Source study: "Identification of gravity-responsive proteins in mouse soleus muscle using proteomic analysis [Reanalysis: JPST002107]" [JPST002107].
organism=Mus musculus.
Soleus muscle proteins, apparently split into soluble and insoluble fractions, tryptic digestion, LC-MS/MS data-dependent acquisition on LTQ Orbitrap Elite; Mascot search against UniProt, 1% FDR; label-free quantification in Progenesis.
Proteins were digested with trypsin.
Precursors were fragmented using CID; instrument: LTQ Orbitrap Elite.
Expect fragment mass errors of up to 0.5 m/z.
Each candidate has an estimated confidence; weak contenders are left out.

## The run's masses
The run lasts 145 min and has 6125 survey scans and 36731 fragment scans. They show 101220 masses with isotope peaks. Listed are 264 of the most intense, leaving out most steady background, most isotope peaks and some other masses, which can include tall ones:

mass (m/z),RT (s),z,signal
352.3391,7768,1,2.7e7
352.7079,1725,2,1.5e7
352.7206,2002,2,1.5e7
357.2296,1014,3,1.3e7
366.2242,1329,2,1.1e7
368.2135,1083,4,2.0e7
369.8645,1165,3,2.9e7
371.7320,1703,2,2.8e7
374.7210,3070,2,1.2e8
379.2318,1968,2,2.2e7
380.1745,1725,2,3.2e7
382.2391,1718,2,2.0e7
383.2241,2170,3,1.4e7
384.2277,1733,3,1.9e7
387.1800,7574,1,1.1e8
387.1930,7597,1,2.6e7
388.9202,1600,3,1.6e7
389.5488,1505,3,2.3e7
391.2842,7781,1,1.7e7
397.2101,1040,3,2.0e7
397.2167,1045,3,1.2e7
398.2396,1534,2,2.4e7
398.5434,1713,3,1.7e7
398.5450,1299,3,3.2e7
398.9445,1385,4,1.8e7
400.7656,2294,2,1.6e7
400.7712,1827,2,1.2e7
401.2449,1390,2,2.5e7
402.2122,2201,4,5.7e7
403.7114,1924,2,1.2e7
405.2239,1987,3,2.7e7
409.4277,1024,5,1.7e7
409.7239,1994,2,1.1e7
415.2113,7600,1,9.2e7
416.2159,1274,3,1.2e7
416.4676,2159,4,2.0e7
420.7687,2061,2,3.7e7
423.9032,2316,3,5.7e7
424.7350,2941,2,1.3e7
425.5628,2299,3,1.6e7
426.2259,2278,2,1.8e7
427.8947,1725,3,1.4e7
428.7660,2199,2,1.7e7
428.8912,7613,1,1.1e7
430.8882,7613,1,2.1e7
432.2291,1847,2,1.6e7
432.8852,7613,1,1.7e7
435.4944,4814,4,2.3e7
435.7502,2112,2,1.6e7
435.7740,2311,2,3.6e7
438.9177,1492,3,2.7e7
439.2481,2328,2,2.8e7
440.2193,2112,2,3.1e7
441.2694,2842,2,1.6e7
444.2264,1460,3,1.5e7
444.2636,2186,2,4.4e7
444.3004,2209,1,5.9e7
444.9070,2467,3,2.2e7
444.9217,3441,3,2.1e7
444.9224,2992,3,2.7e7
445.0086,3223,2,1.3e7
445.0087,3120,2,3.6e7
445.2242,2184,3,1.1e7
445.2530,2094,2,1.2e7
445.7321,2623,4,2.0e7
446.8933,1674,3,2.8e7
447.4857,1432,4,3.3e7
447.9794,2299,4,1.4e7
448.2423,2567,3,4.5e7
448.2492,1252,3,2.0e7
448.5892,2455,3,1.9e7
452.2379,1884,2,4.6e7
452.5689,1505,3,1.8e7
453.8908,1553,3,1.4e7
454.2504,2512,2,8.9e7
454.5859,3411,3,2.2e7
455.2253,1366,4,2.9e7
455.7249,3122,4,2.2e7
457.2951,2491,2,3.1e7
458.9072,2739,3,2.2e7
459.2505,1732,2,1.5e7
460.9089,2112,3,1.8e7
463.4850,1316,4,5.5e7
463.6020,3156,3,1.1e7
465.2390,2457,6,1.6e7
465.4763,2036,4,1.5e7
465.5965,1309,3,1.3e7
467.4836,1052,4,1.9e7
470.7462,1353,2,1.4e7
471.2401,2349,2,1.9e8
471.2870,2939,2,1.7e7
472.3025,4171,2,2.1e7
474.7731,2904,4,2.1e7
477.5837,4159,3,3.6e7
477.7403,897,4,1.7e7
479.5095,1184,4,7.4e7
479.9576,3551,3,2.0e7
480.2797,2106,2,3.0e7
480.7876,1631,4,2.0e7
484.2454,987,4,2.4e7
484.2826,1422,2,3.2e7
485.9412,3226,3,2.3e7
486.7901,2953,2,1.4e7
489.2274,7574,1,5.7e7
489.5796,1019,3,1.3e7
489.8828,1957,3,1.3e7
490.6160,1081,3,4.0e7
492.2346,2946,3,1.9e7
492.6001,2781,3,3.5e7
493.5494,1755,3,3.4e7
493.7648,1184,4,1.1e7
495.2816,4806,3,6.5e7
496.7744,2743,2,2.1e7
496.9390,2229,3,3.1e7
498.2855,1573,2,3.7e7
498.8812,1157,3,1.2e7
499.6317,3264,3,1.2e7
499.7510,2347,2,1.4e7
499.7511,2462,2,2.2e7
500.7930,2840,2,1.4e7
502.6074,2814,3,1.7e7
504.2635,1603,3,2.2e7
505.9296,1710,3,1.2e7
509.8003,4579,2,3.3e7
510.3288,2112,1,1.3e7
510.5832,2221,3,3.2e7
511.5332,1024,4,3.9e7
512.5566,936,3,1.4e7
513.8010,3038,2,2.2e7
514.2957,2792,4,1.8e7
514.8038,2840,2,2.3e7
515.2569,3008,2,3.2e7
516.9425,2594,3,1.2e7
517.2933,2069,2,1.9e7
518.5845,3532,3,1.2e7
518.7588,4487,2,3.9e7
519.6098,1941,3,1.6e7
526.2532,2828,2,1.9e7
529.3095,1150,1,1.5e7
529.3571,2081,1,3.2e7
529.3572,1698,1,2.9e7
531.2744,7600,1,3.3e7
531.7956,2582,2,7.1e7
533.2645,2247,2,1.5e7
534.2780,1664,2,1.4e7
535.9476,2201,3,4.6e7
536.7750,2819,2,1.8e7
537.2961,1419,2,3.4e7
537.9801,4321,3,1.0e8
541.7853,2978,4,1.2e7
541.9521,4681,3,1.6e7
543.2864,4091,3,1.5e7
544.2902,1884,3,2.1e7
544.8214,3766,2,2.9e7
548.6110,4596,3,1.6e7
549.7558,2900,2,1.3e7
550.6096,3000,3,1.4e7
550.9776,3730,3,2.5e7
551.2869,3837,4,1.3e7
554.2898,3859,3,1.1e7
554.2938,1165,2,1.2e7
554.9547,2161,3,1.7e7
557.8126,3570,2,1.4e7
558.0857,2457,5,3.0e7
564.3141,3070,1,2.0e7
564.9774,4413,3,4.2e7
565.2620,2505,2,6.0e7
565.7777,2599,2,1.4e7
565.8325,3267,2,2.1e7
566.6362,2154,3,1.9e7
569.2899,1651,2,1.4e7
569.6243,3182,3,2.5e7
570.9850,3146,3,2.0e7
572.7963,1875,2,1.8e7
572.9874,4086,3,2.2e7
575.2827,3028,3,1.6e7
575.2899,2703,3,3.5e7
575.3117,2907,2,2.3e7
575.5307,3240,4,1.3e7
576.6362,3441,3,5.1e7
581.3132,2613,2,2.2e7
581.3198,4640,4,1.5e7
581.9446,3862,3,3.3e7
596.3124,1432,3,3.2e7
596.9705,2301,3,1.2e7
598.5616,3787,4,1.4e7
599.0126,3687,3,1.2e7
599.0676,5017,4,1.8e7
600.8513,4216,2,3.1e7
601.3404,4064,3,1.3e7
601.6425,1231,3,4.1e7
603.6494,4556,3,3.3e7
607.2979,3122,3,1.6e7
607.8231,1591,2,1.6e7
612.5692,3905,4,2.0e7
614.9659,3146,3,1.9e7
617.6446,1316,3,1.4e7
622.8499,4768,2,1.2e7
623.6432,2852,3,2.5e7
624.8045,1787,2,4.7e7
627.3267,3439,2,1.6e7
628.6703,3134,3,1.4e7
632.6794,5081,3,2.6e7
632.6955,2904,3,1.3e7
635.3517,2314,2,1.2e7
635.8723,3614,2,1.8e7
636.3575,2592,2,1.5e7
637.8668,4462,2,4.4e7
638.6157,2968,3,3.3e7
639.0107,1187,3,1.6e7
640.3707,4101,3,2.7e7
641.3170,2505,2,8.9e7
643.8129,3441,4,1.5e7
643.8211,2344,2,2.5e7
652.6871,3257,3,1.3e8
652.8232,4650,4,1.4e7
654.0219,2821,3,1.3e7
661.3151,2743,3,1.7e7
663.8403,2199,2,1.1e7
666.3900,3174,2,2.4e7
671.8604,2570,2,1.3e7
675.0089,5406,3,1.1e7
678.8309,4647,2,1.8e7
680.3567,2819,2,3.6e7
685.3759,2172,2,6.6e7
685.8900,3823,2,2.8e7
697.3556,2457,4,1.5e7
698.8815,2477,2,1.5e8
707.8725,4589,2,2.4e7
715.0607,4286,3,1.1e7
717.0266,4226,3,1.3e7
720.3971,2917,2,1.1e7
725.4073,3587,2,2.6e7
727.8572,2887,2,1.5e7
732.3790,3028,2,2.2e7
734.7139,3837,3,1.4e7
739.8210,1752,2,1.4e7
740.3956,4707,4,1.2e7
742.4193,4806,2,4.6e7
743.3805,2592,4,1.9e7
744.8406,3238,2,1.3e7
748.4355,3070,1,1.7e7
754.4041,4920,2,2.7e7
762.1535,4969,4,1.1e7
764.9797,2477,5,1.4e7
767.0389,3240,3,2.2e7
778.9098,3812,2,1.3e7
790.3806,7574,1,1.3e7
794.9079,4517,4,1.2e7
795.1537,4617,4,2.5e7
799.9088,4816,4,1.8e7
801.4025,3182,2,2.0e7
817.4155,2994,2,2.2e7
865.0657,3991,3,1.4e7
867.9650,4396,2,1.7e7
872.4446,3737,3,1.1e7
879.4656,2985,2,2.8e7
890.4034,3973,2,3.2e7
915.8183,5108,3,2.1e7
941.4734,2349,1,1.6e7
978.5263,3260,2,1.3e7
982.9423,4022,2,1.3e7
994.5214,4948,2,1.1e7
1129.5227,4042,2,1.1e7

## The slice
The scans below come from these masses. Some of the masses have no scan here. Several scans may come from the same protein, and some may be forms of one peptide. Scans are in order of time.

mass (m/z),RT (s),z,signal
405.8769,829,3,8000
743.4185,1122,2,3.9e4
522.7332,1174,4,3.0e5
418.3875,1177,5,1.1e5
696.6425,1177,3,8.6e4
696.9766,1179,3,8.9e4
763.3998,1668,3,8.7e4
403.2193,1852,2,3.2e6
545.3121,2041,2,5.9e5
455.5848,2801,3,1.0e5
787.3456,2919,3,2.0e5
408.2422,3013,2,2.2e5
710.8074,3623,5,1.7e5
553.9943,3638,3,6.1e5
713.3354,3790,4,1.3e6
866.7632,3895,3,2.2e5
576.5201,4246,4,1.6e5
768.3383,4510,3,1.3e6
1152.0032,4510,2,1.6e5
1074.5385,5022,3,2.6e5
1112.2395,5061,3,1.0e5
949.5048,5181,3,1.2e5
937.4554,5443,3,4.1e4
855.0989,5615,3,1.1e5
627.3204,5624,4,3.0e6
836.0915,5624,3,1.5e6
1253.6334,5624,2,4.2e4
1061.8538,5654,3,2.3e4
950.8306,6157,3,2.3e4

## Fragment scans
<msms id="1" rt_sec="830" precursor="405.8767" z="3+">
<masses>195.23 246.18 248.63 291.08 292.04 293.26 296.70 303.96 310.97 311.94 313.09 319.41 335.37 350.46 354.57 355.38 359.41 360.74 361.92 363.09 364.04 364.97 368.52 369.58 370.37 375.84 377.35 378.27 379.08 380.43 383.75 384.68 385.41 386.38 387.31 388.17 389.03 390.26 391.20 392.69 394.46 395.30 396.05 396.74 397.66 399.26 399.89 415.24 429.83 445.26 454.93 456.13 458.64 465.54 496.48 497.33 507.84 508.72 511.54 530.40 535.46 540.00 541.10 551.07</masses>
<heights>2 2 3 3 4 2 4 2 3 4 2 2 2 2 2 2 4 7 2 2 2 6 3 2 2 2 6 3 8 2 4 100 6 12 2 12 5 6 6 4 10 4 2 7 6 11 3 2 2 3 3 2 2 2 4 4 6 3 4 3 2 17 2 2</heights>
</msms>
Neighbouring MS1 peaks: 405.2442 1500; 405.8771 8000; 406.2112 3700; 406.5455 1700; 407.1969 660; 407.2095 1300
Ion assignments: y2 (246.18); y6^2 (386.38); y9^2 (540.00); b4 (445.26)
Call: HGIHM(+15.99)QHIAR (99%)
Source protein: Low molecular weight phosphotyrosine protein phosphatase (Acp1, Q9D358)

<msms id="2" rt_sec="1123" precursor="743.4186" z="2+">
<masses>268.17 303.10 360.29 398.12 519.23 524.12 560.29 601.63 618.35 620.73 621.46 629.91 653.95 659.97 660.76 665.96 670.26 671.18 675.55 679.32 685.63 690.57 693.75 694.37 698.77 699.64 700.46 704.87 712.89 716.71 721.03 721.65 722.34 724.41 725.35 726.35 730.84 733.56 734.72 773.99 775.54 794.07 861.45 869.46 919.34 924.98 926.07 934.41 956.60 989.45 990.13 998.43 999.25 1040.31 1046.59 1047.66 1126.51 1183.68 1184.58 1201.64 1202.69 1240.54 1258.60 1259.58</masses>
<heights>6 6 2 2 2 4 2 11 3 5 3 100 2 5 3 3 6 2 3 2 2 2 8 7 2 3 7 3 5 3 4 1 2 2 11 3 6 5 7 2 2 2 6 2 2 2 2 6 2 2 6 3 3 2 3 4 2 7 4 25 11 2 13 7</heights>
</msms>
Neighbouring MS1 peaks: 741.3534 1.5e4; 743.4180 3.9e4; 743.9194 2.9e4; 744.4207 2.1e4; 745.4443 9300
Ion assignments: y3 (303.10); y5 (519.23); y6 (618.35); y9 (861.45); y10 (1046.59); y12 (1258.60); y12^2 (629.91); b11 (1183.68); y7-NH3 (700.46); b6-H2O (694.37); b11 13C (1184.58); y12 13C (1259.58)
Call: VKPDK(+57.02)SGVVTDGVK (55%); or VKPD(+57.02)KSGVVTDGVK (5%); or VK(+57.02)PDKSGVVTDGVK (5%)
Localization is not certain.
Source protein: Electron transfer flavoprotein subunit beta (Etfb, Q9DCW4), if the peptide is right

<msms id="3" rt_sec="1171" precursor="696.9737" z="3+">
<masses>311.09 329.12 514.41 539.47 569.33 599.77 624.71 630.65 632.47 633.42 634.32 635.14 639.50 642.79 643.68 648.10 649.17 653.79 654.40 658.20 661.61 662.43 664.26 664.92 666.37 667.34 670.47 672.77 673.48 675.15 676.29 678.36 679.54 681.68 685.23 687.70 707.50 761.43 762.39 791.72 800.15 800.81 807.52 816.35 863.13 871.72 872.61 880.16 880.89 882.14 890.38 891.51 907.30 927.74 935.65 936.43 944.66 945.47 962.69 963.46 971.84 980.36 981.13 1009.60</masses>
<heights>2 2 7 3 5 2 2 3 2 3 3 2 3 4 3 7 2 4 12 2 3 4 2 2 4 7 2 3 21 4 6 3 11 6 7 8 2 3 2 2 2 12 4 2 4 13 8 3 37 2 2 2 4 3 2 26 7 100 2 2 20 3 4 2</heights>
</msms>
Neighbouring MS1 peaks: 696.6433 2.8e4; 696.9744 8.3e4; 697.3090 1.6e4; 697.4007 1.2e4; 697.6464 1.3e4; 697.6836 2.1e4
Ion assignments: y5 (632.47); y6 (761.43); y7 (890.38); y8^2 (514.41); y12^2 (800.81); y13^2 (880.89); y14^2 (945.47); y15^3 (673.48); b5 (675.15); b10^2 (664.92); b12^2 (807.52); b15^2 (971.84); y14-H2O^2 (936.43); b13^2 or y13-H2O^2 (871.72); y6 13C (762.39)
Call: AKEC(+57.02)WEQ(+0.98)EHEEREAEK (40%); or AKEC(+57.02)WEQEHEER(+0.98)EAEK (20%); or AKEC(+57.02)WEQEHEEREAEK isolated at M+1 (10%)
Source protein: Troponin I, slow skeletal muscle (Tnni1, Q9WUZ5), if the peptide is right

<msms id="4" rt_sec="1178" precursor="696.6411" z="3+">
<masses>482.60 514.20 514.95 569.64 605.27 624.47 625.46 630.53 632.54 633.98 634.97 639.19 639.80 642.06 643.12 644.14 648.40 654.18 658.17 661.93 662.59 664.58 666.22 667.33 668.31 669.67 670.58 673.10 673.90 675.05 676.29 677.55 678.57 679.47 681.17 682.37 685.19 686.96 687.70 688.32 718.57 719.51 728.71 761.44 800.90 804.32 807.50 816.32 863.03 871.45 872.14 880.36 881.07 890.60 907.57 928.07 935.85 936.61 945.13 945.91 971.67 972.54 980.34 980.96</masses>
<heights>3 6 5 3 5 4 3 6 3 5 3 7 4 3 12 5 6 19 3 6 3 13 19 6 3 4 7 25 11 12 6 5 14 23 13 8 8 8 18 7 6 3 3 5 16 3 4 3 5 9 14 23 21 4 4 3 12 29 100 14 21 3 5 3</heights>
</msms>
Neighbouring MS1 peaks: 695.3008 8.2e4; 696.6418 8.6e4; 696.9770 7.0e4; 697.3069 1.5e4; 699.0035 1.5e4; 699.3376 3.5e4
Ion assignments: y6 (761.44); y10^2 (643.12); y13^2 (880.36); y14^2 (945.13); y15^3 (673.10); b6 (804.32); b10^2 (664.58); b15^2 (971.67); b13^2 or y13-H2O^2 (871.45)
Call: AKEC(+57.02)WEQEHEEREAEK (99%)
Source protein: Troponin I, slow skeletal muscle (Tnni1, Q9WUZ5)

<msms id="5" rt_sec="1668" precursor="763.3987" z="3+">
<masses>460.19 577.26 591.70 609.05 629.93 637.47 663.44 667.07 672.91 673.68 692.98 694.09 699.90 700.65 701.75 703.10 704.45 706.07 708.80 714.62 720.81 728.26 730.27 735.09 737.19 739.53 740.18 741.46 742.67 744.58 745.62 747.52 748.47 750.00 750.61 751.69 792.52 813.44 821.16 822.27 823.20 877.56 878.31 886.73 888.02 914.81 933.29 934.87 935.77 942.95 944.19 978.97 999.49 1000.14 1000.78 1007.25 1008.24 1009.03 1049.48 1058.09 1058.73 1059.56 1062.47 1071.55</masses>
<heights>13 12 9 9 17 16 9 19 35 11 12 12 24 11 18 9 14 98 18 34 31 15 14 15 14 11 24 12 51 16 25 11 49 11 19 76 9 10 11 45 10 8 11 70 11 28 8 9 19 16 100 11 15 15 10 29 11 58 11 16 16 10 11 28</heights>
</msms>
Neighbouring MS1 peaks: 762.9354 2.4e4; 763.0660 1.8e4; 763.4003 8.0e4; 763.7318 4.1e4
Ion assignments: y14^2 (745.62); y16^2 (888.02); y21^3 (720.81); b20^2 (1007.25)
Call: (+57.02)-AGGTGLERGVAGVPAEFSIWTR (30%)
Source protein: Filamin-C (Flnc, Q8VHX6), if the peptide is right

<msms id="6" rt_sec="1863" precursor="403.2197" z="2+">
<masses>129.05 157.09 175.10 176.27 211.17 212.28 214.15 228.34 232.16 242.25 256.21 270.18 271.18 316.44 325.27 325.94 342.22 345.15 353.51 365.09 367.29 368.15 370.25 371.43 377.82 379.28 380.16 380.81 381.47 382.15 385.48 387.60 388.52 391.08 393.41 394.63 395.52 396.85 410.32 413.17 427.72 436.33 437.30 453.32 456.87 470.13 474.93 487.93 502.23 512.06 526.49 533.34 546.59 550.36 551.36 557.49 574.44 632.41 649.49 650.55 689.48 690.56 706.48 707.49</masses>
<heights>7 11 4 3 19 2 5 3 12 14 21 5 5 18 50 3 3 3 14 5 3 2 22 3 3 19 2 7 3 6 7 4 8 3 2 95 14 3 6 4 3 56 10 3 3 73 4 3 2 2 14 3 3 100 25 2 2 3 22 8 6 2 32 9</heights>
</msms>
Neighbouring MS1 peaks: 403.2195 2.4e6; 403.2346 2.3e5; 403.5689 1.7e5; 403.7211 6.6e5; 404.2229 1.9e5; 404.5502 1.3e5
Ion assignments: y1 (175.10); y2 (232.16); y3 (379.28); y4 (436.33); y5 (550.36); y6 (649.49); y6^2 (325.27); y7 (706.48); b2 (157.09); b3 (256.21); b4 (370.25); b6 (574.44); y2-H2O (214.15); y5-NH3 (533.34); y6-NH3 (632.41); b5-NH3 (410.32); parent-H2O^2 (394.63); b4 13C (371.43); y3 13C (380.16); y4 13C (437.30); y5 13C (551.36); y6 13C (650.55); y7 13C (707.49)
Call: VGVNGFGR (99%)
Source protein: Glyceraldehyde-3-phosphate dehydrogenase (Gapdh, P16858)

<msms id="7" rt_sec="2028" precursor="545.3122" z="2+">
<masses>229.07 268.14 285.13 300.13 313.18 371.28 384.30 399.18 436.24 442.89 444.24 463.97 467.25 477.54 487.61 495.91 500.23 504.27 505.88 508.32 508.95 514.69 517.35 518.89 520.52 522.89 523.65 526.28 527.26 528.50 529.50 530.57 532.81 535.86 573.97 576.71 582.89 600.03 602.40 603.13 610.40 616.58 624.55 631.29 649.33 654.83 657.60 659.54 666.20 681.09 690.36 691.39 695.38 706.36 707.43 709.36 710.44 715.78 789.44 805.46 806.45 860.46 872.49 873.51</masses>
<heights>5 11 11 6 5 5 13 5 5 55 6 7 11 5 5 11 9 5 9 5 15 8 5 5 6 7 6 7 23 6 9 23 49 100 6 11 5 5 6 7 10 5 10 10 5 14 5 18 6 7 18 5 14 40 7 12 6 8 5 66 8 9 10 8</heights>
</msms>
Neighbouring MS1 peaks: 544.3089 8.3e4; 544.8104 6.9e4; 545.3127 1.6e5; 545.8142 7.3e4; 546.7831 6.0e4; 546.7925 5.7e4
Ion assignments: y4 (436.24); y6 (649.33); y7 (706.36); y8 (805.46); y9^2 (467.25); b2 (285.13); b3 (384.30); b2-NH3 (268.14); parent-H2O^2 (535.86); y7 13C (707.43); y8 13C (806.45)
Call: (+57.02)-VKVGVNGFGR (45%); or VK(+57.02)VGVNGFGR (30%)
Localization is not certain.
Source protein: Glyceraldehyde-3-phosphate dehydrogenase (Gapdh, P16858), if the peptide is right

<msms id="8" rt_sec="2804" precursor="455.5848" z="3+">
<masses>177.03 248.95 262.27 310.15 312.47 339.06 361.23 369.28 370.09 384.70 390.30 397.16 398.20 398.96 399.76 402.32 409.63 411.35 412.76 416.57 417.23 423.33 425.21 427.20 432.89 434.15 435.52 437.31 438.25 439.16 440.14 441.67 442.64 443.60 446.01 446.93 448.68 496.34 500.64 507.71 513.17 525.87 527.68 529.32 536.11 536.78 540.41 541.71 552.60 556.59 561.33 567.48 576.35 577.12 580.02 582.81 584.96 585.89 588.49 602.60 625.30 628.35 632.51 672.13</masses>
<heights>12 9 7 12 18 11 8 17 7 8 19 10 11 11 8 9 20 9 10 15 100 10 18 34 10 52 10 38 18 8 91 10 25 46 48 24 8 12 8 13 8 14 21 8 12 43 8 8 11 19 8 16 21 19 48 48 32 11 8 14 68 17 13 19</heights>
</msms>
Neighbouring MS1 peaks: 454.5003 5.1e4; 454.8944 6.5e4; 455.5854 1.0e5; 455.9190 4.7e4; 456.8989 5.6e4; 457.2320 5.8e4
Ion assignments: y3 (425.21); y4 (496.34); y7^2 (369.28); y8^2 (427.20); y10^2 (576.35); y10^3 (384.70); b4 (513.17); b5 (628.35); b8^2 (435.52); y5 or y10-H2O^2 (567.48)
Call: GRLE(+57.02)DLGAALHR (30%); or GRLED(+57.02)LGAALHR (5%); or (+57.02)-GRLEDLGAALHR (5%)
Localization is not certain.
Source protein: Inactive ADP-ribosyltransferase ARH2 (Adprhl1, Q8BGK2), if the peptide is right

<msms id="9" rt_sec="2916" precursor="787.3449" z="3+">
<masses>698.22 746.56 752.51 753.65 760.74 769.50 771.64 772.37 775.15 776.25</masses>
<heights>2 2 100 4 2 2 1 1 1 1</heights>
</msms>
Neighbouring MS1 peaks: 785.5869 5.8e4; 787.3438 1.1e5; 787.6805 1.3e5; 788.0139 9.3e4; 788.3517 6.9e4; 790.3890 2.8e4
Ion assignments: none made
Call: not identified

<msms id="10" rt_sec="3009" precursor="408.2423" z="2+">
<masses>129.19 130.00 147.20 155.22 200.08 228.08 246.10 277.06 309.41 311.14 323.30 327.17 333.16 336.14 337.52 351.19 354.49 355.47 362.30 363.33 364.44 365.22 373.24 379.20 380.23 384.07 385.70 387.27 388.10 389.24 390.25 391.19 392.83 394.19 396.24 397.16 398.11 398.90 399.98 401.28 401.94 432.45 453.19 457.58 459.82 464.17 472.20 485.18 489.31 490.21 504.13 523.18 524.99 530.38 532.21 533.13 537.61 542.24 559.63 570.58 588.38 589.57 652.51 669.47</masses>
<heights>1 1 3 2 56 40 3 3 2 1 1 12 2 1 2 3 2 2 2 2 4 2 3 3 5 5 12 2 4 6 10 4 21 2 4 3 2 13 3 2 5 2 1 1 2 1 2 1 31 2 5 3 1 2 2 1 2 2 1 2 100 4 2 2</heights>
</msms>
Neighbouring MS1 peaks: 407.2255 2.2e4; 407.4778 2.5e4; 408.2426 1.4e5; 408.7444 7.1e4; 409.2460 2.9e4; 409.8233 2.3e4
Ion assignments: y1 (147.20); y2 (246.10); y4 (489.31); y5 (588.38); y6^2 (351.19); b2 (228.08); b3 (327.17); b6 (669.47); y4-NH3 (472.20); a2 (200.08); parent-H2O^2 (398.90); y4 13C (490.21); y5 13C (589.57)
Call: (+57.02)-GLVGWVK (85%)
Source protein: Acylphosphatase-2 (Acyp2, P56375)

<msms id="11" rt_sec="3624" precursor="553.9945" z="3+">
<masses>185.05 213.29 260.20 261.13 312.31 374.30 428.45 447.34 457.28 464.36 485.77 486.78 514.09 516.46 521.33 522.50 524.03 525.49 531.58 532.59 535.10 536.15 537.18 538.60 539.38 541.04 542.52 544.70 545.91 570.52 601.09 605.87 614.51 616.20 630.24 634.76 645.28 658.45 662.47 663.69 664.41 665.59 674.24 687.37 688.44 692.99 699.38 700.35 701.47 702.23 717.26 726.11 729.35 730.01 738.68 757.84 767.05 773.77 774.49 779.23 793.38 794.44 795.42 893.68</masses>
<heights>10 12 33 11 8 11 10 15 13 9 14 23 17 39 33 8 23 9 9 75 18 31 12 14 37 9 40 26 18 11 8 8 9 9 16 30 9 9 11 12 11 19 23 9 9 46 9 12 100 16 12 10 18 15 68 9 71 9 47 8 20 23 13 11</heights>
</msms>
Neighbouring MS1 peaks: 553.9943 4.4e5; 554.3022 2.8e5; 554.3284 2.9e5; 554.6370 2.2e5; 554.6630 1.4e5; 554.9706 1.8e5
Ion assignments: none made
Call: no peptide assigned

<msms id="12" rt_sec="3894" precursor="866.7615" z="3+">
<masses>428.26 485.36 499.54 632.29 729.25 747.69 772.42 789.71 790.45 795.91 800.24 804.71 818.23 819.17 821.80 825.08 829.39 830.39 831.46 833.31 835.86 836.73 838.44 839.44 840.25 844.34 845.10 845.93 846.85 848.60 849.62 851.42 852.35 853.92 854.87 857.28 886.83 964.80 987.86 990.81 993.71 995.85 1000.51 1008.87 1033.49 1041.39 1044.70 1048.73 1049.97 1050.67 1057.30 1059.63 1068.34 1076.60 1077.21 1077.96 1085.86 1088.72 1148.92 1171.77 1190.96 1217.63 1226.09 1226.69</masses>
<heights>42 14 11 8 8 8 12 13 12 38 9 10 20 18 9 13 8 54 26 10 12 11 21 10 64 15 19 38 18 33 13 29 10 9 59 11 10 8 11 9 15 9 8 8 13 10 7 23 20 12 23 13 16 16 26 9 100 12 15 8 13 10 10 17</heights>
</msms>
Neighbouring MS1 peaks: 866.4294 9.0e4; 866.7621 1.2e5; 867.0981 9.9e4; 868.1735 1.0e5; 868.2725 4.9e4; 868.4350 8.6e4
Ion assignments: y4 (428.26); y7 (772.42); y10 (1088.72); y15^2 (804.71); y16^2 (853.92); b11^2 (632.29); b15^2 (857.28); b18^2 (1050.67); b19^2 (1085.86); b22^2 (1226.69)
Call: YDNSLK(+58.01)IVSNASC(+57.02)TTNC(+57.02)LAPLAK (35%)
Source protein: Glyceraldehyde-3-phosphate dehydrogenase (Gapdh, P16858), if the peptide is right

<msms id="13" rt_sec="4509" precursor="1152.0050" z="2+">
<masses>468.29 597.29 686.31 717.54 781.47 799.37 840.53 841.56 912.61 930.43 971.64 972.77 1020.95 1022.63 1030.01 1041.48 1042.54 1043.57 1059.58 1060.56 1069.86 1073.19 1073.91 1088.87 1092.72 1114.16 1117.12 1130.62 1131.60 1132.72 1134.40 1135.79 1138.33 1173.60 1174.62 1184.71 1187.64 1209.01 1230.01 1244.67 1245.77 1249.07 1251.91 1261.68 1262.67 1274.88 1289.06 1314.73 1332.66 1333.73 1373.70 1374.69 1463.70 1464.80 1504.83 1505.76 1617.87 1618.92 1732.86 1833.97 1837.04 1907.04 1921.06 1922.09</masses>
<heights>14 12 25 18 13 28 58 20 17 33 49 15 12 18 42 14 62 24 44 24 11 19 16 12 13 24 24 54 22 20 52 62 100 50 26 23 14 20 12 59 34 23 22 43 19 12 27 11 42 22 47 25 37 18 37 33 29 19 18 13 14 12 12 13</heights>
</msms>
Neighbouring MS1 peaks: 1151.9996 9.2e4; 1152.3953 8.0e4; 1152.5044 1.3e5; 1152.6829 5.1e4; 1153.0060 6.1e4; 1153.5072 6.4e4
Ion assignments: y4 (468.29); y5 (597.29); y8 (840.53); y9 (971.64); y10 (1042.54); y11 (1173.60); y12 (1244.67); y13 (1373.70); y14 (1504.83); y15 (1617.87); y16 (1732.86); y17 (1833.97); y18 (1921.06); y20^2 (1073.19); b7 (686.31); b8 (799.37); b9 (930.43); b10 (1059.58); b11 (1130.62); b12 (1261.68); b13 (1332.66); b14 (1463.70); b19 (1907.04); b8-H2O (781.47); b9-H2O (912.61); b10-H2O (1041.48); b13-H2O (1314.73); y8 13C (841.56); y9 13C (972.77); y10 13C (1043.57); b10 13C (1060.56); b11 13C (1131.60); y11 13C (1174.62); y12 13C (1245.77); b12 13C (1262.67); b13 13C (1333.73); y13 13C (1374.69); b14 13C (1464.80); y14 13C (1505.76); y15 13C (1618.92); y18 13C (1922.09)
Call: ASSHSTDLMEAMAMGSVEASYK (99%)
Source protein: Isoform M1 of Pyruvate kinase PKM (Pkm, P52480-2)

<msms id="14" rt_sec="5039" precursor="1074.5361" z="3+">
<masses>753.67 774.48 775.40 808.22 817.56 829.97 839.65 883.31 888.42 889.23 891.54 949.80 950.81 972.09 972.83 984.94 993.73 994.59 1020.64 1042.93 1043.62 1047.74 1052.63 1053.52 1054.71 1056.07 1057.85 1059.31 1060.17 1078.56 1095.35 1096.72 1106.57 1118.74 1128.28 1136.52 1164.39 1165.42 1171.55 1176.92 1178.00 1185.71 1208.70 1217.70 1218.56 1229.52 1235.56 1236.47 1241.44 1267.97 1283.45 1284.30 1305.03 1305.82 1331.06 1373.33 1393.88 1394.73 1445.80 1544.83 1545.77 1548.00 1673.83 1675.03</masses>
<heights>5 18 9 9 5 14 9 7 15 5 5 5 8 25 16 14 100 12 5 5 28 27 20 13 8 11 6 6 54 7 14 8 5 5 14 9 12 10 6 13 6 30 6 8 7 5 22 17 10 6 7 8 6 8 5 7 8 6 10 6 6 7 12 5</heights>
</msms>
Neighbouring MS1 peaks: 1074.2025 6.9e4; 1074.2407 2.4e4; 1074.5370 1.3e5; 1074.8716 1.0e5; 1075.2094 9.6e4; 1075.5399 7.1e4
Ion assignments: y11 (1305.82); y14^2 (774.48); y20^2 (1052.63); b15 (1544.83); b16^2 (808.22); b22^2 (1078.56); b24^2 (1185.71); y20-H2O^2 (1043.62); b23^2 or y22-H2O^2 (1136.52); b15 13C (1545.77)
Call: VAVGQEQAFSVNTRGAGGQGQLDVRM(+15.99)TSPSR isolated at M+2 (45%)
Source protein: Filamin-C (Flnc, Q8VHX6), if the peptide is right

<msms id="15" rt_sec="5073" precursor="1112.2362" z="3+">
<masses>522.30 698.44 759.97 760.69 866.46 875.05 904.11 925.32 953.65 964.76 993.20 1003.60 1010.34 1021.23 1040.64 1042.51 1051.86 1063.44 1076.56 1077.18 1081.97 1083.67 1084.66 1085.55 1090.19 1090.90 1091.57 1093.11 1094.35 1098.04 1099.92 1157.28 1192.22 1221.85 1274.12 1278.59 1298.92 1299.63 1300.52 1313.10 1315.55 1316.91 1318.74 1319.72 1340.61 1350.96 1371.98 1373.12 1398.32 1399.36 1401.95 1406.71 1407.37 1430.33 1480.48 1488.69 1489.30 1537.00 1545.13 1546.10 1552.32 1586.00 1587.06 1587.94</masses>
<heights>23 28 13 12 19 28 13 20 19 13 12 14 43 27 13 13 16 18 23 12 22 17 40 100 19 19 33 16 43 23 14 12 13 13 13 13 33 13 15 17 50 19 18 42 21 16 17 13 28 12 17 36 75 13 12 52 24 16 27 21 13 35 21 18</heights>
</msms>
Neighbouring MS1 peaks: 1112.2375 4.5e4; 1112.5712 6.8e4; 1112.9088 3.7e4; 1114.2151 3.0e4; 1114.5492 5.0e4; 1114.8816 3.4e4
Ion assignments: y4 (522.30); y8 (866.46); y10 (1040.64); y12 (1315.55); y22^2 (1157.28); y23^2 (1221.85); y25^2 (1318.74); b8 (698.44); b18^2 (875.05); b21^2 (1010.34); b22^2 (1083.67); b29^2 (1406.71); b30^2 (1488.69); b11-H2O (1003.60); b16-H2O^2 (759.97)
Call: AALSAGKVPPETIDSVIVGNVM(+15.99)QSSSDAAYLAR isolated at M+1 (35%); or AALSAGKVPPETIDSVIVGN(+0.98)VM(+15.99)QSSSDAAYLAR (25%); or AALSAGKVPPETIDSVIVGNVM(+15.99)Q(+0.98)SSSDAAYLAR (25%)
Source protein: 3-ketoacyl-CoA thiolase, mitochondrial (Acaa2, Q8BWT1)

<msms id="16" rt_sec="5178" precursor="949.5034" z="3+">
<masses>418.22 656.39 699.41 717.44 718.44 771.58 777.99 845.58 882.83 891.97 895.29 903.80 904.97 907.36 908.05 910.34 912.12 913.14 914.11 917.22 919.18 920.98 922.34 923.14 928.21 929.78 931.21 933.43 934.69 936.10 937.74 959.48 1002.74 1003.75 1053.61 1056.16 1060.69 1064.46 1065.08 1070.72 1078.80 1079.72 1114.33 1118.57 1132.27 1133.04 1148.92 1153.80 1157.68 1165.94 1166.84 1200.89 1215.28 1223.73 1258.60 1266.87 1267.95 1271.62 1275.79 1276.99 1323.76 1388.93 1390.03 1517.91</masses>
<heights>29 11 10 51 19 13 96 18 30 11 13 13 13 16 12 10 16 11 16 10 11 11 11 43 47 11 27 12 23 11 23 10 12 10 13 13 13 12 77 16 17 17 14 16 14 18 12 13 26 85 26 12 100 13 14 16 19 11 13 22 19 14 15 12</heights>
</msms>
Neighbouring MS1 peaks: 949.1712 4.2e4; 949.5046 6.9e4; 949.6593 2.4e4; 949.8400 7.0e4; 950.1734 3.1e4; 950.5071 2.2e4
Ion assignments: y4 (418.22); y7 (717.44); y8 (845.58); y9 (959.48); y11 (1200.89); y20^2 (1165.94); y20^3 (777.99); y21^2 (1223.73); y23^2 (1323.76); y23^3 (882.83); b11 (1275.79); b12 (1388.93); b13 (1517.91); b19^2 (1114.33); b21^2 (1215.28); b22^2 (1271.62); y7-H2O (699.41); y7 13C (718.44); b12 13C (1390.03)
Call: SLLSDPTYRELIEQ(+0.98)LQNKPSDLGTK (65%); or SLLSDPTYRELIEQLQ(+0.98)NKPSDLGTK (15%)
Localization is not certain.
Source protein: Stress-induced-phosphoprotein 1 (Stip1, Q60864), if the peptide is right

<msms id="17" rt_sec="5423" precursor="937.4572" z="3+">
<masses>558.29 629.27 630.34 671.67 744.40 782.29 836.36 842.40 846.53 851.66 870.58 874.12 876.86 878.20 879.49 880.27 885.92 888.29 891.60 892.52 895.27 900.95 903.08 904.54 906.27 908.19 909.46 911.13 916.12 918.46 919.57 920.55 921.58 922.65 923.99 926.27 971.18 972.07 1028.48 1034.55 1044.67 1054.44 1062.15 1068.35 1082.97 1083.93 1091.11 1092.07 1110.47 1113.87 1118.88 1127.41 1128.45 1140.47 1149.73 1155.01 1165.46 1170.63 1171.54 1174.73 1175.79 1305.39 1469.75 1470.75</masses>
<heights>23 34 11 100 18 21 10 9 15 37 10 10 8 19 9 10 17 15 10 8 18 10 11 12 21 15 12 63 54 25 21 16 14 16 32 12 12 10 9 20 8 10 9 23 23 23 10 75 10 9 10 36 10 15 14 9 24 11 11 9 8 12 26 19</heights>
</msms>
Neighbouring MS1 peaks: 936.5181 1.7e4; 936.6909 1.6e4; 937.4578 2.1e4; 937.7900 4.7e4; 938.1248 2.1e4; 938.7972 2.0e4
Ion assignments: y5 (558.29); y7 (744.40); y13^2 (671.67); y19^2 (971.18); y21^2 (1082.97); b7 (870.58); b13 (1469.75); b21^2 (1127.41); b5-NH3 (629.27); y22^2 or y11-NH3 (1140.47); b10 or b22^2 (1170.63); b5-NH3 13C (630.34); b13 13C (1470.75)
Call: C(+57.02)DRVDQ(-17.03)LTAQLADLAARGEGESPQAR (35%)
Source protein: Vinculin (Vcl, Q64727), if the peptide is right

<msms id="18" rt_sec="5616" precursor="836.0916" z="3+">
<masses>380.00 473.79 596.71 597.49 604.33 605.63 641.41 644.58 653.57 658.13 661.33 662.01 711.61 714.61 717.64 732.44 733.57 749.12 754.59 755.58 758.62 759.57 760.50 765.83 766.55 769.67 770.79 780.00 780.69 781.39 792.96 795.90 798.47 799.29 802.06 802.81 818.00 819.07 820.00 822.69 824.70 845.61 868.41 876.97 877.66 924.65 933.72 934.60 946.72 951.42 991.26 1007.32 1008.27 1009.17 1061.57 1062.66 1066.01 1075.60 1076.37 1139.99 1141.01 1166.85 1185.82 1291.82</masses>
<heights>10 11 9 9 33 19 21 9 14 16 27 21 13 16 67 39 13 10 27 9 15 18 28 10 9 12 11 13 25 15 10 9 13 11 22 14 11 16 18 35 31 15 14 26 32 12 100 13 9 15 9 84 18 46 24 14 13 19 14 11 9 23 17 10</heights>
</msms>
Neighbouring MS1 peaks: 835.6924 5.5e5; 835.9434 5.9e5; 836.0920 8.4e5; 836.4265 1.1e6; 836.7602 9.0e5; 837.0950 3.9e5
Ion assignments: y5 (604.33); y6 (732.44); y7 (845.61); y8 (946.72); y9 (1061.57); y11^2 (661.33); y13^2 (769.67); y14^2 (820.00); y15^2 (876.97); y16^2 (933.72); y17^2 (1007.32); y18^2 (1075.60); y18^3 (717.64); b5 (641.41); b7 (868.41); b20^2 (1166.85); b14-H2O^2 (822.69); y13-H2O^2 or y19^3 (760.50); y6 13C (733.57); y9 13C (1062.66)
Call: LNEHFLNTTDFLDTIKSNLDR (99%)
Source protein: Isocitrate dehydrogenase [NADP], mitochondrial (Idh2, P54071)

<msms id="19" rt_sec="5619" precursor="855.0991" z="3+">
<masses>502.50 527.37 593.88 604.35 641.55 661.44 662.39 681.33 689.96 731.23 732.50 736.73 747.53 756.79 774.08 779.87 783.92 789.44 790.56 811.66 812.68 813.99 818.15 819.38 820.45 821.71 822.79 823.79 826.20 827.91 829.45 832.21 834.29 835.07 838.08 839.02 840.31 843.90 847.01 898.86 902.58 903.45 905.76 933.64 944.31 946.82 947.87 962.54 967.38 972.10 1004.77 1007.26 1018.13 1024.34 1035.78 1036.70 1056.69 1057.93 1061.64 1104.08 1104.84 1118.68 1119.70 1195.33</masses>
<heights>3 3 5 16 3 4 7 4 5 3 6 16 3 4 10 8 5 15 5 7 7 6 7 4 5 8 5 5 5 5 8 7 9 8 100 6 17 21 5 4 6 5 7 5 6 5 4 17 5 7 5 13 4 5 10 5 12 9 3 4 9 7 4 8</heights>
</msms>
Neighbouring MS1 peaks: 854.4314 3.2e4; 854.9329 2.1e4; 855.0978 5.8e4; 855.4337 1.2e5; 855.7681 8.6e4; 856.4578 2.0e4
Ion assignments: none made
Call: no peptide assigned

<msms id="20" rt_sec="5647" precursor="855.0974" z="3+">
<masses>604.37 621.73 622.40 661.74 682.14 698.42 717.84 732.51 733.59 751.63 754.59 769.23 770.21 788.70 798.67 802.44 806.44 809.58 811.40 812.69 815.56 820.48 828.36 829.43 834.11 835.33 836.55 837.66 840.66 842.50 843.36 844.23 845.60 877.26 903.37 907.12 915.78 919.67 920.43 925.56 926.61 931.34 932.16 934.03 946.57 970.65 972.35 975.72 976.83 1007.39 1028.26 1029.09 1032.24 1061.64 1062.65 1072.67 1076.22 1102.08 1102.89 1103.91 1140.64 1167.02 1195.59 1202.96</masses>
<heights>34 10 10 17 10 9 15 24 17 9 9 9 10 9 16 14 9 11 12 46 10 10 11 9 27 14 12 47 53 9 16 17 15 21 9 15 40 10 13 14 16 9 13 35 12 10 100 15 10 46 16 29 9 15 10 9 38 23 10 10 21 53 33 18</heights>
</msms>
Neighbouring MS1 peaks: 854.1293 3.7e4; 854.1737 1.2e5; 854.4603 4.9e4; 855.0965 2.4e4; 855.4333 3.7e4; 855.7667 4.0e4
Relative to scan 18, the neutral mass is about 57.02 Da heavier. Recurring here: scan 18's y5, y6, y7, y8, y9, y15^2 and y17^2. Shifted by that mass: scan 18's b5 to 698.42, b7 to 925.56.
Ion assignments: y5 (604.37); y6 (732.51); y7 (845.60); y8 (946.57); y9 (1061.64); y15^2 (877.26); y17^2 (1007.39); b5 (698.42); b6 (811.40); b7 (925.56); b10^2 (621.73); b13^2 (809.58); y9 13C (1062.65)
Call: LNEH(+57.02)FLNTTDFLDTIKSNLDR (50%); or (+57.02)-LNEHFLNTTDFLDTIKSNLDR (10%); or LNE(+57.02)HFLNTTDFLDTIKSNLDR (10%)
Localization is not certain.
Source protein: Isocitrate dehydrogenase [NADP], mitochondrial (Idh2, P54071), if the peptide is right

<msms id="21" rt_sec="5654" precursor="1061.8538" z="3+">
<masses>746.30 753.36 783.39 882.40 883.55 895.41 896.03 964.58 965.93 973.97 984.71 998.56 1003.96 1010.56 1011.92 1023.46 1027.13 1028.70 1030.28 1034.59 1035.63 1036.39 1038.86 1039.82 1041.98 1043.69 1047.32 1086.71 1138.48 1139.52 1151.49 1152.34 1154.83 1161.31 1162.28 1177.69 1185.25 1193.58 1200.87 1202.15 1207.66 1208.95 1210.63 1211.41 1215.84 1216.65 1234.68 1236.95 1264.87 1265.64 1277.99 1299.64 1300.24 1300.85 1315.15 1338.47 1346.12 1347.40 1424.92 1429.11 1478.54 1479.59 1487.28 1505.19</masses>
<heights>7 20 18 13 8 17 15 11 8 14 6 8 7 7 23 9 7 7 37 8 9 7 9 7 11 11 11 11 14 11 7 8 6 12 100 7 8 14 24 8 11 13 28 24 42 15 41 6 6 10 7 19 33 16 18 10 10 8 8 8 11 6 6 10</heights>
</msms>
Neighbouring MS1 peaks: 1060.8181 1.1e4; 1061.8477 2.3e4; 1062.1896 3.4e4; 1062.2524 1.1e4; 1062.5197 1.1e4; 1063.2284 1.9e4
Ion assignments: y6 (783.39); y7 (882.40); y8 (1010.56); y9 (1138.48); y17^2 (1003.96); y21^2 (1215.84); b7 (753.36); b11 (1177.69); b12 (1234.68); b18^2 (973.97); b19^2 (1023.46); b21^2 (1151.49); b27^2 (1505.19); y7 13C (883.55); y9 13C (1139.52)
Call: THTQDAVPLTLGQ(+0.98)EFSGYVQQVQYAM(+15.99)VR (60%); or THTQDAVPLTLGQEFSGYVQ(+0.98)QVQYAM(+15.99)VR (10%); or THTQDAVPLTLGQEFSGYVQQ(+0.98)VQYAM(+15.99)VR (5%)
Localization is not certain.
Source protein: Fumarate hydratase, mitochondrial (Fh, P97807), if the peptide is right

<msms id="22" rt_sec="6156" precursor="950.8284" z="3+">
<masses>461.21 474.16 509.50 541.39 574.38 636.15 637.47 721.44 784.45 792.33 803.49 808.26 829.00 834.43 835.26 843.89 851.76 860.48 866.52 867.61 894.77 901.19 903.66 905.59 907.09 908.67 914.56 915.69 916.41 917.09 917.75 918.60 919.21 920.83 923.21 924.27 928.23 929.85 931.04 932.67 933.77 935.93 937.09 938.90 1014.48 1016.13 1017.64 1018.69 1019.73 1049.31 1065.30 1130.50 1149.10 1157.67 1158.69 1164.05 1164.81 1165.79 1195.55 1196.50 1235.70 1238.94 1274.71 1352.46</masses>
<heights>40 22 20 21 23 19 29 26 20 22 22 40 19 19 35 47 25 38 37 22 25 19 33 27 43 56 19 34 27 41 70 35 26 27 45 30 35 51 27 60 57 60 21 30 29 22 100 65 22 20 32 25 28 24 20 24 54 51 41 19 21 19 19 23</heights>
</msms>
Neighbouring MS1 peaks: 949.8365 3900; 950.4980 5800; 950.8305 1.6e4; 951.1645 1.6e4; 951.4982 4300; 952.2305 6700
Ion assignments: y4 (461.21); y5 (574.38); y6 (721.44); y9 (1017.64); y9^2 (509.50); y10 (1164.81); y11 (1235.70); b11 (1157.67); b15^2 (808.26); b16^2 (843.89); b17^2 (917.75); b22^2 (1195.55); b9-NH3 (914.56); y9 13C (1018.69); b11 13C (1158.69)
Call: AGLSLKDMDLIDVN(+0.98)EAFAPQFLSVQK (30%); or AGLSLKDMDLIDVNEAFAPQFLSVQK isolated at M+1 (15%)
Source protein: 3-ketoacyl-CoA thiolase, mitochondrial (Acaa2, Q8BWT1), if the peptide is right

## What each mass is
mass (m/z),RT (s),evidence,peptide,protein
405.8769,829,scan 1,HGIHM(+15.99)QHIAR,Acp1
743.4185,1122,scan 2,VKPDK(+57.02)SGVVTDGVK (uncertain),"Etfb, if the peptide is right"
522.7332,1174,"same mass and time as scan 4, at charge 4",AKEC(+57.02)WEQEHEEREAEK,Tnni1
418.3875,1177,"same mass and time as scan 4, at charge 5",AKEC(+57.02)WEQEHEEREAEK,Tnni1
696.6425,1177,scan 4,AKEC(+57.02)WEQEHEEREAEK,Tnni1
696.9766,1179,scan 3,AKEC(+57.02)WEQ(+0.98)EHEEREAEK (only a guess),"Tnni1, if the peptide is right"
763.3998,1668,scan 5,(+57.02)-AGGTGLERGVAGVPAEFSIWTR (only a guess),"Flnc, if the peptide is right"
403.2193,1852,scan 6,VGVNGFGR,Gapdh
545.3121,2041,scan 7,(+57.02)-VKVGVNGFGR (only a guess),"Gapdh, if the peptide is right"
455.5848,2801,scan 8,GRLE(+57.02)DLGAALHR (only a guess),"Adprhl1, if the peptide is right"
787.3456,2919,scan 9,unlabelled,-
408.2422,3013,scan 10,(+57.02)-GLVGWVK,Acyp2
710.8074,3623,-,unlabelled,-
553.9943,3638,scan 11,unlabelled,-
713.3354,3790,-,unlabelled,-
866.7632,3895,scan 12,YDNSLK(+58.01)IVSNASC(+57.02)TTNC(+57.02)LAPLAK (only a guess),"Gapdh, if the peptide is right"
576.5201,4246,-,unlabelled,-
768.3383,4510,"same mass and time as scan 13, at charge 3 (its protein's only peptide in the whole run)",ASSHSTDLMEAMAMGSVEASYK,Pkm (rests on one peptide)
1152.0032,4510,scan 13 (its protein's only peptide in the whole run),ASSHSTDLMEAMAMGSVEASYK,Pkm (rests on one peptide)
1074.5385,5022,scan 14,VAVGQEQAFSVNTRGAGGQGQLDVRM(+15.99)TSPSR isolated at M+2 (only a guess),"Flnc, if the peptide is right"
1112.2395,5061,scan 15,AALSAGKVPPETIDSVIVGNVM(+15.99)QSSSDAAYLAR isolated at M+1 (modification uncertain),Acaa2
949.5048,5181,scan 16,SLLSDPTYRELIEQ(+0.98)LQNKPSDLGTK (uncertain),"Stip1, if the peptide is right"
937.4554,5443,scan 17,C(+57.02)DRVDQ(-17.03)LTAQLADLAARGEGESPQAR (only a guess),"Vcl, if the peptide is right"
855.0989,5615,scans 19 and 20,LNEH(+57.02)FLNTTDFLDTIKSNLDR (uncertain),"Idh2, if the peptide is right"
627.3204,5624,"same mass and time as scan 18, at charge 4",LNEHFLNTTDFLDTIKSNLDR,Idh2
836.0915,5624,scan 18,LNEHFLNTTDFLDTIKSNLDR,Idh2
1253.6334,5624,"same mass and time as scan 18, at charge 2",LNEHFLNTTDFLDTIKSNLDR,Idh2
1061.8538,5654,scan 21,THTQDAVPLTLGQ(+0.98)EFSGYVQQVQYAM(+15.99)VR (uncertain),"Fh, if the peptide is right"
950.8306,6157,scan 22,AGLSLKDMDLIDVN(+0.98)EAFAPQFLSVQK (only a guess),"Acaa2, if the peptide is right"